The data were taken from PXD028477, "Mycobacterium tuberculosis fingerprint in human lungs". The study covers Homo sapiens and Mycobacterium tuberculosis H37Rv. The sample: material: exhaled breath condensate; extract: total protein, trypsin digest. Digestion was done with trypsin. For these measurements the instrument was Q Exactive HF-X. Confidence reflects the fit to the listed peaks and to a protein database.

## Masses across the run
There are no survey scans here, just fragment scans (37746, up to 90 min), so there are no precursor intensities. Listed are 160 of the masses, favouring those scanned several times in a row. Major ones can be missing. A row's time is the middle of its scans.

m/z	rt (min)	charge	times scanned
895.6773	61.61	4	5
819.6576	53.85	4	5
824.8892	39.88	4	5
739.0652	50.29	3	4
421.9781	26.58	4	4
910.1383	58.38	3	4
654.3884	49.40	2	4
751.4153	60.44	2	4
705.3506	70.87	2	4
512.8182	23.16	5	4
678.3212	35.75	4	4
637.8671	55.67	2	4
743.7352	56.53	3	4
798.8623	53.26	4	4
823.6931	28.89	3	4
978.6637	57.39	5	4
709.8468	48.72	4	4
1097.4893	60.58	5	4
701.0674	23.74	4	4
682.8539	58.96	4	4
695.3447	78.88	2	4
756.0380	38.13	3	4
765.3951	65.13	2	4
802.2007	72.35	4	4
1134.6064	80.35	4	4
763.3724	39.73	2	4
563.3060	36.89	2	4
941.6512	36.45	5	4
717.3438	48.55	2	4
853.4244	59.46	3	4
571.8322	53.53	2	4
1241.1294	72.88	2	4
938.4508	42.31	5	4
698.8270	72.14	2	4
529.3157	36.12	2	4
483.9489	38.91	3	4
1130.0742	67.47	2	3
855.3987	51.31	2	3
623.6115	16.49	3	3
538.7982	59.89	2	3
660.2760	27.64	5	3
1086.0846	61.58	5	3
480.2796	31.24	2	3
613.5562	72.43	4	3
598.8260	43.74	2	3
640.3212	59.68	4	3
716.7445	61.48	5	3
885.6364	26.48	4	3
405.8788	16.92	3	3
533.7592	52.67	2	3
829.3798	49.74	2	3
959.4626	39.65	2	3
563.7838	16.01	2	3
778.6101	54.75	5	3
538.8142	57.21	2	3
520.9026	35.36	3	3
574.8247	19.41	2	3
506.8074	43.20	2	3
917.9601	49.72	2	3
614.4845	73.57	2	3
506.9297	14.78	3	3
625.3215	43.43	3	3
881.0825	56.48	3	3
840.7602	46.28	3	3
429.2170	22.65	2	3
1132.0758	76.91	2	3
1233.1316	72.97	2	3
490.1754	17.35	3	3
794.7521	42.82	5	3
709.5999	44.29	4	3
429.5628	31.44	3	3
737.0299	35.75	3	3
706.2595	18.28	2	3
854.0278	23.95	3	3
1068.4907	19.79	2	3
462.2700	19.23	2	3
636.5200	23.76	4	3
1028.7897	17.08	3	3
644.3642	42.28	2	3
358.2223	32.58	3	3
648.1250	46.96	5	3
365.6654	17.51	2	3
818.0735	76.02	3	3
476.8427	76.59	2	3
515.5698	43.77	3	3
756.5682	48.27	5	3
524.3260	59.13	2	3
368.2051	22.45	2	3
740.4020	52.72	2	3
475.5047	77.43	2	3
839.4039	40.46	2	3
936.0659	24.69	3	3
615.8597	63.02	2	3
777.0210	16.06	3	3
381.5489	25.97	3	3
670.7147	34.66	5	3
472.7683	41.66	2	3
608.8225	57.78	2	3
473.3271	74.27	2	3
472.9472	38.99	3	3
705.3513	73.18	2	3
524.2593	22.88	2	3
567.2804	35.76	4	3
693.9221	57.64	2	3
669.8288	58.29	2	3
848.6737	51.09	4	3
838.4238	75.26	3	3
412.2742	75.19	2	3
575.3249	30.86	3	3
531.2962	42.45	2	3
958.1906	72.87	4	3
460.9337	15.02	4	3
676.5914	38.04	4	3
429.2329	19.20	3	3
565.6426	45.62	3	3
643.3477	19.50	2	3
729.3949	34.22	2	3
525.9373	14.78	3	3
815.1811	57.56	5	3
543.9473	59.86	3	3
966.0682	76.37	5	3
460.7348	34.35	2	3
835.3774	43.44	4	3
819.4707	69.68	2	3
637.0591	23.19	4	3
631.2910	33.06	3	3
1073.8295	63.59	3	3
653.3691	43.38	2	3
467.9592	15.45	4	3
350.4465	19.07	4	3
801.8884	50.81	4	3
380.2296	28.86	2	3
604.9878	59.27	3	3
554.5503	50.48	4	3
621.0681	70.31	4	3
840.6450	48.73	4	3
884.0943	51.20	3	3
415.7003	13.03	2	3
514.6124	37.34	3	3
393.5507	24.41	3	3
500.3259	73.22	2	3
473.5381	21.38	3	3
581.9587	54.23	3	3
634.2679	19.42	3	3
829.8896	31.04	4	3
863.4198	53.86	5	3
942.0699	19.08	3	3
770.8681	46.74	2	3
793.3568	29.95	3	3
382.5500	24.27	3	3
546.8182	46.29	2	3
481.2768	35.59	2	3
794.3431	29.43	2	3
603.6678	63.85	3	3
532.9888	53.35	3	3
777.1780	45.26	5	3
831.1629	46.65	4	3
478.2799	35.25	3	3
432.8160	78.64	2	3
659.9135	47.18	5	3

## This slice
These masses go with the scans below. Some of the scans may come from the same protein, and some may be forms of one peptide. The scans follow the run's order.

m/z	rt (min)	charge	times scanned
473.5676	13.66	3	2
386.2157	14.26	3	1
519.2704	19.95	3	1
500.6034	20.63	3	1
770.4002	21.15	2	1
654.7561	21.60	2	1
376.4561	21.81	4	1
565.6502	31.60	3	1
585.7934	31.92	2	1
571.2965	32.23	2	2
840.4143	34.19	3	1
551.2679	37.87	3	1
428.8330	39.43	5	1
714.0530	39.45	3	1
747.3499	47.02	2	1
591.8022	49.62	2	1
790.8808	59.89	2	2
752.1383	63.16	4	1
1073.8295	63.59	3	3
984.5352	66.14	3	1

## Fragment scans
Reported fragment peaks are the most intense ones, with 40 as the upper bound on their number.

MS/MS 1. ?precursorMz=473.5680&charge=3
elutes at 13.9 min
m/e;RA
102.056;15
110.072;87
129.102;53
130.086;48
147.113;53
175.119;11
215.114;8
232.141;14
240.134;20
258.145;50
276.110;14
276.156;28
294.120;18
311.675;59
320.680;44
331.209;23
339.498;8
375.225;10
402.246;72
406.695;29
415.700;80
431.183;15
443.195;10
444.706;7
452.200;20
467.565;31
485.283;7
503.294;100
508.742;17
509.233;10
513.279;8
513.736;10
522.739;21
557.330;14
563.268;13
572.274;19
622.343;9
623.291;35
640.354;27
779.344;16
Match: K(+57.02)ESEAVEWQQK
Reliability: outside chance
Close rivals: KESEAVE(+57.02)WQQK (outside chance); KE(+57.02)SEAVEWQQK (outside chance); KESE(+57.02)AVEWQQK (outside chance)
Positional isomers that this scan does not fully resolve.
Source protein: Moesin (MSN, P26038), if the peptide is right
Matched peaks for the leading candidate:
102.056  E immonium
129.102  y1-H2O
130.086  y1-NH3
147.113  y1
258.145  y2-NH3
406.695  b7-H2O^2
415.700  b7^2
467.565  parent-H2O^3
508.742  b8^2
572.274  y4-NH3

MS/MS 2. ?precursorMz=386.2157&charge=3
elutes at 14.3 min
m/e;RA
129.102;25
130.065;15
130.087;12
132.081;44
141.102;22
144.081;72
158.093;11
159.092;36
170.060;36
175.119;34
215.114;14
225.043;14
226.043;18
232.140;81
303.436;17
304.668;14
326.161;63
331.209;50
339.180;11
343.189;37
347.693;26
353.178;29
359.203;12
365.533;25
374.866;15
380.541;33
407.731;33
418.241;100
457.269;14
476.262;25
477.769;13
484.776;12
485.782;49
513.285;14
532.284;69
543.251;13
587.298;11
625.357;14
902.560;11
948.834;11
Match: WRPK(+57.02)NSVGR
Reliability: probable
Source protein: Fibronectin (FN1, P02751)
Matched peaks:
158.093  y1-NH3
159.092  W immonium
175.119  y1
215.114  y2-NH3
232.140  y2
304.668  b4-NH3^2
326.161  b2-NH3
331.209  y3
343.189  b2
359.203  y6^2
380.541  parent-NH3^3
407.731  y7^2
418.241  y4
485.782  y8^2
532.284  y5
625.357  b4

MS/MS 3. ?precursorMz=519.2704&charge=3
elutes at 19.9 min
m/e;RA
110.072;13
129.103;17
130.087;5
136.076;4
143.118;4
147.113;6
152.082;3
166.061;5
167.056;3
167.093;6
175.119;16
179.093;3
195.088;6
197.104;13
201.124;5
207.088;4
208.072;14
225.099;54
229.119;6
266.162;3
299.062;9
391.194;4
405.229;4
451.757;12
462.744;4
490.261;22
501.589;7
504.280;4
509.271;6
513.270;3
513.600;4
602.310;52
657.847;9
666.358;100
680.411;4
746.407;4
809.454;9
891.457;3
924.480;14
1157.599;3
Match: SHKWDRELISER
Reliability: secure
Source protein: Hemopexin (HPX, P02790)
Matched peaks:
110.072  H immonium
175.119  y1
197.104  a2
201.124  int IS
207.088  b2-H2O
225.099  b2
266.162  int HK
391.194  y3
451.757  y7^2
490.261  y11^3
504.280  y4
509.271  y8^2
513.270  parent-H2O^3
513.600  parent-NH3^3
602.310  y9^2
657.847  y10-NH3^2
666.358  y10^2
746.407  y6

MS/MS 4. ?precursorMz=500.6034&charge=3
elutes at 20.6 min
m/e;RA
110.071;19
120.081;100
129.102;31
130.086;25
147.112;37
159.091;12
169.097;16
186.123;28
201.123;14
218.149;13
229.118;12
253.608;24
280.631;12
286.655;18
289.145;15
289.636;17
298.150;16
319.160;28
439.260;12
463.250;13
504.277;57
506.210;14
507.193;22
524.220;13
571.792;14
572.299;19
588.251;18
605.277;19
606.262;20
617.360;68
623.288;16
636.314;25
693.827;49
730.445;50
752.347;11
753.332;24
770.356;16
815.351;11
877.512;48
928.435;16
Match: QGHNSVFLIK(+57.02)GDK
Reliability: favoured
Source protein: Hemopexin (HPX, P02790), if the peptide is right
Matched peaks:
110.071  H immonium
120.081  F immonium
129.102  y1-H2O
130.086  y1-NH3
147.112  y1
253.608  b5-H2O^2
319.160  y3
439.260  y7^2
504.277  y4
506.210  b5-H2O
507.193  b5-NH3
524.220  b5
605.277  b6-H2O
606.262  b6-NH3
617.360  y5
623.288  b6
730.445  y6
752.347  b7-H2O
753.332  b7-NH3
770.356  b7
877.512  y7

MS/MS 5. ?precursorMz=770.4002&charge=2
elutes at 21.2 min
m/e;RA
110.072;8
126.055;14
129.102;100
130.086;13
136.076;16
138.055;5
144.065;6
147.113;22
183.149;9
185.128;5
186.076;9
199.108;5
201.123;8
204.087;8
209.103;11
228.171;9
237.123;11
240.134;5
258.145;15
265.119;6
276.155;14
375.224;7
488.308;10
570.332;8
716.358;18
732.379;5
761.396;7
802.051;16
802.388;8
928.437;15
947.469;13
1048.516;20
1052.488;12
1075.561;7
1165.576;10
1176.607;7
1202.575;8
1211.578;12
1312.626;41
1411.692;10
Match: VTYTSQEDLVEKK
Reliability: favoured
Close rivals: VTYTSQEDLVKEK (outside chance)
Two adjacent residues could be the other way round.
Source protein: Complement factor I (CFI, P05156), if the peptide is right
Matched peaks for the leading candidate:
129.102  y1-H2O
130.086  y1-NH3
136.076  Y immonium
147.113  y1
201.123  b2
761.396  parent-H2O^2
1075.561  y9
1176.607  y10

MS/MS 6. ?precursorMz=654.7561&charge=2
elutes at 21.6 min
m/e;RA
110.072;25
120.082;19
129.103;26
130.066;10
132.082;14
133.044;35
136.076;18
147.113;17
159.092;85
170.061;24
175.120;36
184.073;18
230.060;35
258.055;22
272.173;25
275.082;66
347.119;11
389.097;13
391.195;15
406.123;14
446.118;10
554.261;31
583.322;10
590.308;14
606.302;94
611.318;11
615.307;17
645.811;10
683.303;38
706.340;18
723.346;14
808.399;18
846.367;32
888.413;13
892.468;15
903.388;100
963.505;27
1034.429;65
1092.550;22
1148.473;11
Match: C(+57.02)NMGYEYSER
Reliability: secure
Source protein: Complement factor H (CFH, P08603)
Matched peaks:
133.044  a1
136.076  Y immonium
175.120  y1
258.055  b2-NH3
275.082  b2
389.097  b3-NH3
391.195  y3
406.123  b3
446.118  b4-NH3
554.261  y4
683.303  y5
846.367  y6
903.388  y7
1034.429  y8
1148.473  y9

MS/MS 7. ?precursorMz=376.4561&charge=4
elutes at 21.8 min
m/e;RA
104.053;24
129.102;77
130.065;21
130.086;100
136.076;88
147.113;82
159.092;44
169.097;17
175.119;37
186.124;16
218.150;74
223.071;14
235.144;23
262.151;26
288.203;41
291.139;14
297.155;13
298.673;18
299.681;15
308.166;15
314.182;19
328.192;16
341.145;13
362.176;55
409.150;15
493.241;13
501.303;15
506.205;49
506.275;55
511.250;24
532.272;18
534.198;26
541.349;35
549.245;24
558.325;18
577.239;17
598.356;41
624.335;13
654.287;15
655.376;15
Match: GDK(+57.02)VWVYPPEKK
Reliability: outside chance
Close rivals: (+57.02)-GDKVWVYPPEKK (outside chance); GDKVWVYPPEK(+57.02)K (outside chance)
Positional isomers that this scan does not fully resolve.
Source protein: Hemopexin (HPX, P02790), if the peptide is right
Matched peaks for the leading candidate:
129.102  y1-H2O
130.086  y1-NH3
136.076  Y immonium
147.113  y1
159.092  W immonium
299.681  y5^2
341.145  b3-NH3
493.241  b8-NH3^2
501.303  y4
598.356  y5

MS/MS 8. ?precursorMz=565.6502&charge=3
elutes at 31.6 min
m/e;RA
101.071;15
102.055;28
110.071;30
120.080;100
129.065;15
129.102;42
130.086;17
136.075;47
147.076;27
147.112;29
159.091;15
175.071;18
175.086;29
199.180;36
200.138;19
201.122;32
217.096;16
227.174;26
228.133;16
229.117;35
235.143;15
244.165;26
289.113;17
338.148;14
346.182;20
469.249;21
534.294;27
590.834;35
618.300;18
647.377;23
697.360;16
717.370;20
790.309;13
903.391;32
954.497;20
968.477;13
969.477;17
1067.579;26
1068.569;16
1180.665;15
Match: SSNLIILEEHLK(+57.02)NK
Reliability: uncertain
Close rivals: SSNLIILEEH(+57.02)LKNK (outside chance)
Positional isomers that this scan does not fully resolve.
Source protein: Complement factor H (CFH, P08603), if the peptide is right
Matched peaks for the leading candidate:
102.055  E immonium
110.071  H immonium
129.102  y1-H2O
130.086  y1-NH3
147.076  a2
147.112  y1
175.071  b2
289.113  b3
534.294  y8^2
590.834  y9^2
647.377  y10^2
954.497  y7
1067.579  y8
1180.665  y9

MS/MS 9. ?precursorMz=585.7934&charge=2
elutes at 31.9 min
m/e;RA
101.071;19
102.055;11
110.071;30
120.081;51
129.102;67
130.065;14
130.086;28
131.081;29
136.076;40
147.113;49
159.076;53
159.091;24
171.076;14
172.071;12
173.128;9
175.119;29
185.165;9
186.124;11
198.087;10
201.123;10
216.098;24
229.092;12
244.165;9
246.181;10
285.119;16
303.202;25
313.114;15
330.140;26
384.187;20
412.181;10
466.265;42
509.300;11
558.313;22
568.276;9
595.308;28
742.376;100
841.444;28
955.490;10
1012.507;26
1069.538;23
Match: TGGNVFEYGVK
Reliability: secure
Source protein: Complement factor H (CFH, P08603)
Matched peaks:
102.055  E immonium
120.081  F immonium
129.102  y1-H2O
130.086  y1-NH3
131.081  a2
136.076  Y immonium
147.113  y1
159.076  b2
172.071  int GN
198.087  b3-H2O
216.098  b3
229.092  int GGN
246.181  y2
303.202  y3
313.114  b4-NH3
330.140  b4
412.181  b5-NH3
466.265  y4
595.308  y5
742.376  y6
841.444  y7
955.490  y8
1012.507  y9
1069.538  y10

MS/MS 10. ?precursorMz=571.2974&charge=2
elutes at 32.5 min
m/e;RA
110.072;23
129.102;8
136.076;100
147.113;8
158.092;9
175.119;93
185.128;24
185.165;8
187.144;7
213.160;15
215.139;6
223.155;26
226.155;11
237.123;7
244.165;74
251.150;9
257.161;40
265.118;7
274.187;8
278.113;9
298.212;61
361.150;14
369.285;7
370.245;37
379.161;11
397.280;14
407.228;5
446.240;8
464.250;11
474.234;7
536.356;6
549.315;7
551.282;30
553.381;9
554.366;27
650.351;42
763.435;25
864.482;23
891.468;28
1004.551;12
Match: GGYTLVSGYPK
Reliability: secure
Source protein: Hemopexin (HPX, P02790)
Matched peaks:
129.102  y1-H2O
136.076  Y immonium
147.113  y1
185.165  int LV-CO
187.144  int TL-CO
213.160  int LV
215.139  int TL
226.155  y2-H2O
237.123  int YT-CO
244.165  y2
265.118  int YT
278.113  b3
361.150  b4-H2O
379.161  b4
407.228  y3
446.240  y4-H2O
464.250  y4
474.234  b5-H2O
551.282  y5
650.351  y6
763.435  y7
864.482  y8

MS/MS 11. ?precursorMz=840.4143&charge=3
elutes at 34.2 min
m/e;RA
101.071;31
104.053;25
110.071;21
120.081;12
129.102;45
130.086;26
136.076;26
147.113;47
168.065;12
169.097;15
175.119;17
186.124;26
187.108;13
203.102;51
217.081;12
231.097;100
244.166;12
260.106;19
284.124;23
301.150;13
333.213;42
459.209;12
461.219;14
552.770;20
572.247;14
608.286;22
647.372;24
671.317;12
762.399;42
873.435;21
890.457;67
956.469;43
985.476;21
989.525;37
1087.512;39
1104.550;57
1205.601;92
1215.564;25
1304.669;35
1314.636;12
Match: TEIDK(+57.02)PSQMQVTDVQDNSISVK
Reliability: favoured
Source protein: Fibronectin (FN1, P02751), if the peptide is right
Matched peaks:
101.071  Q immonium
104.053  M immonium
129.102  y1-H2O
130.086  y1-NH3
147.113  y1
169.097  int SV-H2O
187.108  int SV
203.102  a2
217.081  int TD
231.097  b2
260.106  int QM
301.150  int DK(+57.02)
333.213  y3
459.209  b4
572.247  int PSQMQ
608.286  b10^2
647.372  y6
671.317  int PSQMQV
762.399  y7
873.435  y8-NH3
890.457  y8
956.469  b8
989.525  y9
1087.512  b9
1104.550  y10
1205.601  y11
1215.564  b10
1304.669  y12
1314.636  b11

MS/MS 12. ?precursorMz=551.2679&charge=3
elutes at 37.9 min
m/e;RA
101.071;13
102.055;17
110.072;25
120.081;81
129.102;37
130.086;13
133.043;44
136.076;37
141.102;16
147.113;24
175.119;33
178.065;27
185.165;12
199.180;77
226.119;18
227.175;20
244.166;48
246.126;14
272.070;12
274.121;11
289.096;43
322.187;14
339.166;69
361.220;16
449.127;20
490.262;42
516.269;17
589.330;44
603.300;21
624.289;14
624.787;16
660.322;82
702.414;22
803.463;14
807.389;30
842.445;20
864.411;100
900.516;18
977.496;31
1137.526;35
Match: LLC(+57.02)QC(+57.02)LGFGSGHFR
Reliability: secure
Source protein: Fibronectin (FN1, P02751)
Matched peaks:
101.071  Q immonium
110.072  H immonium
120.081  F immonium
133.043  C(cam) immonium
175.119  y1
199.180  a2
227.175  b2
246.126  int LC(+57.02)-CO
274.121  int LC(+57.02)
289.096  int C(+57.02)Q
322.187  y2
449.127  int C(+57.02)QC(+57.02)
516.269  y4
603.300  y5
624.289  y11-H2O^2
624.787  y11-NH3^2
660.322  y6
807.389  y7
864.411  y8
977.496  y9
1137.526  y10

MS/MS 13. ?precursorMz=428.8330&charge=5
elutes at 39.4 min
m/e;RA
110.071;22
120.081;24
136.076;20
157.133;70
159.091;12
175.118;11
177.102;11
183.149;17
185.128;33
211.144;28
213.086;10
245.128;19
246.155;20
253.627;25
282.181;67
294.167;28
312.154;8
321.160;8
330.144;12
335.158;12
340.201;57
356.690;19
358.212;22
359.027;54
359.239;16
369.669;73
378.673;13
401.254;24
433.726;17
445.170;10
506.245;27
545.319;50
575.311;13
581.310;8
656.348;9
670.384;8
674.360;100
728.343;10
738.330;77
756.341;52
Match: GFQHLLHTLNLPGHGLETR
Reliability: probable
Source protein: Kallistatin (SERPINA4, P29622)
Matched peaks:
110.071  H immonium
120.081  F immonium
175.118  y1
177.102  a2
356.690  y6^2
433.726  y8^2
575.311  y5
581.310  b10^2

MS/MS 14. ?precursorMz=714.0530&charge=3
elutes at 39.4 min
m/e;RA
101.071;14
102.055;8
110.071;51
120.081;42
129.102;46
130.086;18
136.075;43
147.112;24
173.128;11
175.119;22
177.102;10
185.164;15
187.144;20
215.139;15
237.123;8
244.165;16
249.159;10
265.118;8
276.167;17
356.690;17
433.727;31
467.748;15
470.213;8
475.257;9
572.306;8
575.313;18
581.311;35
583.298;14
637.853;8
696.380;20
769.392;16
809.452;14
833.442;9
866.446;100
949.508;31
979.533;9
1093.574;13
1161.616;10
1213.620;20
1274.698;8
The same neutral mass as scan 13, at another charge and at about the same time. Recurring here: that scan's b10^2, y1, y5, y6^2 and y8^2.
Match: GFQHLLHTLNLPGHGLETR
Reliability: secure
Source protein: Kallistatin (SERPINA4, P29622)
Matched peaks:
101.071  Q immonium
102.055  E immonium
110.071  H immonium
120.081  F immonium
175.119  y1
177.102  a2
187.144  int TL-CO
215.139  int TL
276.167  y2
356.690  y6^2
433.727  y8^2
467.748  b8^2
470.213  b4
572.306  b10-H2O^2
575.313  y5
581.311  b10^2
583.298  b5
637.853  b11^2
696.380  b6
769.392  y7
833.442  b7
866.446  y8
979.533  y9
1093.574  y10
1161.616  b10
1274.698  b11

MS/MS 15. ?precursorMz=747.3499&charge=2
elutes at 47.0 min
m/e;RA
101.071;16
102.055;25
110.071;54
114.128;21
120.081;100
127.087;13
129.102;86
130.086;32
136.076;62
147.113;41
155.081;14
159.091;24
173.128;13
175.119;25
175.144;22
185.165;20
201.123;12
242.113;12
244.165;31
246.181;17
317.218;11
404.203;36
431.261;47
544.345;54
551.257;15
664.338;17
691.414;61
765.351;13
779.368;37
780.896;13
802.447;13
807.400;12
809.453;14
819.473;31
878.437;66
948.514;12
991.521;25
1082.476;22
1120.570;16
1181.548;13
Match: GPSAVDAAFSWEEK
Reliability: favoured
Source protein: Hemopexin (HPX, P02790), if the peptide is right
Matched peaks:
102.055  E immonium
120.081  F immonium
127.087  a2
129.102  y1-H2O
130.086  y1-NH3
147.113  y1
155.081  b2
159.091  W immonium
242.113  b3
1082.476  y9
1181.548  y10

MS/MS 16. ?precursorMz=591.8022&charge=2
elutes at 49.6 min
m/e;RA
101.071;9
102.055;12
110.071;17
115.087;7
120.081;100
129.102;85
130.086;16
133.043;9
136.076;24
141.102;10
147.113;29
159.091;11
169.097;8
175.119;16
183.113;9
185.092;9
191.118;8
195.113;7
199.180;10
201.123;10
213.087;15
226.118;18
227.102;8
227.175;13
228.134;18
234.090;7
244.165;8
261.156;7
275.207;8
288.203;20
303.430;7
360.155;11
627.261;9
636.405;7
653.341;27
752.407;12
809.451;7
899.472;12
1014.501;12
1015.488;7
Match: APDFVFYAPR
Reliability: secure
Source protein: Moesin (MSN, P26038) (or a close relative)
Matched peaks:
120.081  F immonium
136.076  Y immonium
141.102  a2
169.097  b2
175.119  y1
360.155  int PDF
653.341  y5
752.407  y6
899.472  y7
1014.501  y8

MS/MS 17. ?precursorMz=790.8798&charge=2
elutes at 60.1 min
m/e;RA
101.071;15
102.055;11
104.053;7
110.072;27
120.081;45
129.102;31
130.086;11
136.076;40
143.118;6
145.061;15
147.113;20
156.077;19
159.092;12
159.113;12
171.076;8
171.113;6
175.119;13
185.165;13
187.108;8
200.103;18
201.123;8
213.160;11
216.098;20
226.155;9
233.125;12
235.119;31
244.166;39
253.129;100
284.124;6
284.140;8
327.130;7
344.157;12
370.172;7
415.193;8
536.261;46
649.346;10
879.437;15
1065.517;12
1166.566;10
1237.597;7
Match: SGAQATWTELPWPH
Reliability: secure
Source protein: Hemopexin (HPX, P02790)
Matched peaks:
101.071  Q immonium
102.055  E immonium
110.072  H immonium
145.061  b2
156.077  y1
159.092  W immonium
200.103  int AQ
216.098  b3
235.119  y2-H2O
253.129  y2
284.140  int PW
327.130  b4-NH3
344.157  b4
415.193  b5
536.261  y4
649.346  y5
879.437  y7
1065.517  y8
1166.566  y9
1237.597  y10

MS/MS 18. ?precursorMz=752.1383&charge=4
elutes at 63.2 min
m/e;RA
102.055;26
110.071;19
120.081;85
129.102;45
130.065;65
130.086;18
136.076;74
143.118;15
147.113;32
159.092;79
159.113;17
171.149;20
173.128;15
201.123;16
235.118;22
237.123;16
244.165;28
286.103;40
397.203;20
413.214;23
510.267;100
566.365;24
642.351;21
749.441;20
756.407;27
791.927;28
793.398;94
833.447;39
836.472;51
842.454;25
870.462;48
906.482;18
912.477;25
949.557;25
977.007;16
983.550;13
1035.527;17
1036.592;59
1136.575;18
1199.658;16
Match: RLWWLDLK(+57.02)SGAQATWTELPWPHEK
Reliability: favoured
Source protein: Hemopexin (HPX, P02790), if the peptide is right
Matched peaks:
102.055  E immonium
110.071  H immonium
129.102  y1-H2O
130.086  y1-NH3
147.113  y1
159.092  W immonium
235.118  int PH
397.203  y6^2
413.214  y3
510.267  y4
642.351  b4
756.407  b12^2
791.927  b13^2
793.398  y6
833.447  b14-H2O^2
842.454  b14^2
870.462  b6
906.482  y7
977.007  b16-H2O^2
983.550  b7
1035.527  y8
1136.575  y9

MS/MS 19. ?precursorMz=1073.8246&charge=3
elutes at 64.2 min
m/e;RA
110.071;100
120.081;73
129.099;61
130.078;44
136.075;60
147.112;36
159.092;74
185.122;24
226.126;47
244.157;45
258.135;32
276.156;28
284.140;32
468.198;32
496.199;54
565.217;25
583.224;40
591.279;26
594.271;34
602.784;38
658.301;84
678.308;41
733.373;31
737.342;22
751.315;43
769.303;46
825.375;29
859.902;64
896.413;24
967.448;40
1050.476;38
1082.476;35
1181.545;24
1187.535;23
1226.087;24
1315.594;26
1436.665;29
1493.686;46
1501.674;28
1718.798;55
Match: DGWHSWPIAHQWPQGPSAVDAAFSWEEK
Reliability: secure
Source protein: Hemopexin (HPX, P02790)
Matched peaks:
110.071  H immonium
120.081  F immonium
147.112  y1
159.092  W immonium
276.156  y2
284.140  int WP
468.198  int GWHS
565.217  b5-H2O
583.224  b5
591.279  y4
594.271  b10^2
658.301  b11^2
678.308  y5
733.373  int PIAHQW
769.303  b6
825.375  y6
859.902  y16^2
896.413  y7
967.448  y8
1050.476  b9
1082.476  y9
1181.545  y10
1187.535  b10
1226.087  y22^2
1315.594  b11
1436.665  y13
1493.686  y14
1501.674  b12
1718.798  y16

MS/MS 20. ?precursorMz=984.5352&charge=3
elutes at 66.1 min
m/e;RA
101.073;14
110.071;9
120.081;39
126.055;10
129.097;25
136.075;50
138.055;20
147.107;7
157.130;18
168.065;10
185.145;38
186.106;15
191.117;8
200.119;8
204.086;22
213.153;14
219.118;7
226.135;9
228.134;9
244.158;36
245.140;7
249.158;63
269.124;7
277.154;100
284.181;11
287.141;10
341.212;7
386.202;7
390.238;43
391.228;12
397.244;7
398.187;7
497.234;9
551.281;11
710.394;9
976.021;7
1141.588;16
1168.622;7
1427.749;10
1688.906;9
Match: LYLVQGTQVYVFLTK(+57.02)GGYTLVSGYPK
Reliability: outside chance
Source protein: Hemopexin (HPX, P02790), if the peptide is right
Matched peaks:
120.081  F immonium
136.075  Y immonium
228.134  int VQ
249.158  a2
277.154  b2
386.202  int VQGT
390.238  b3
551.281  y5
1141.588  y11
1427.749  y13

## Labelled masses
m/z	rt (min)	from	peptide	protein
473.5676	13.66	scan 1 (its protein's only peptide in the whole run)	K(+57.02)ESEAVEWQQK (only a guess)	MSN, if the peptide is right (rests on one peptide)
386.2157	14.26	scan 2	WRPK(+57.02)NSVGR	FN1
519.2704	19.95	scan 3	SHKWDRELISER	HPX
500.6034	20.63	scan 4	QGHNSVFLIK(+57.02)GDK (uncertain)	HPX, if the peptide is right
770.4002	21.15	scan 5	VTYTSQEDLVEKK (uncertain)	CFI, if the peptide is right
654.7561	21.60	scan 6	C(+57.02)NMGYEYSER	CFH
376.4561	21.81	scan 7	GDK(+57.02)VWVYPPEKK (only a guess)	HPX, if the peptide is right
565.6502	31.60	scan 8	SSNLIILEEHLK(+57.02)NK (uncertain)	CFH, if the peptide is right
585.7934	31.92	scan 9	TGGNVFEYGVK	CFH
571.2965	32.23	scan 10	GGYTLVSGYPK	HPX
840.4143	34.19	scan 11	TEIDK(+57.02)PSQMQVTDVQDNSISVK (uncertain)	FN1, if the peptide is right
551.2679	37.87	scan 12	LLC(+57.02)QC(+57.02)LGFGSGHFR	FN1
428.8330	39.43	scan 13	GFQHLLHTLNLPGHGLETR	SERPINA4
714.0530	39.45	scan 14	GFQHLLHTLNLPGHGLETR	SERPINA4
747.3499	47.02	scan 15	GPSAVDAAFSWEEK (uncertain)	HPX, if the peptide is right
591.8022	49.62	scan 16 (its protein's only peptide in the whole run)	APDFVFYAPR	MSN (or a close relative) (rests on one peptide)
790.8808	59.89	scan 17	SGAQATWTELPWPH	HPX
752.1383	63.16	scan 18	RLWWLDLK(+57.02)SGAQATWTELPWPHEK (uncertain)	HPX, if the peptide is right
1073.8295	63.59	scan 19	DGWHSWPIAHQWPQGPSAVDAAFSWEEK	HPX
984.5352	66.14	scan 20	LYLVQGTQVYVFLTK(+57.02)GGYTLVSGYPK (only a guess)	HPX, if the peptide is right

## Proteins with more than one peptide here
- Scans 2 and 12: 2 peptides of Fibronectin (FN1, P02751). These scans cover residues 645-653 and 2322-2335 of its 2477 residues. Scan 11 may belong here too.
- Scans 3, 10, 17 and 19: 4 peptides of Hemopexin (HPX, P02790). These scans cover residues 78-89, 290-317, 333-343 and 387-400 of its 462 residues. Scans 4, 7, 15, 18 and 20 may belong here too.
- Scans 6 and 9: 2 peptides of Complement factor H (CFH, P08603). These scans cover residues 99-109 and 237-246 of its 1231 residues. Scan 8 may belong here too.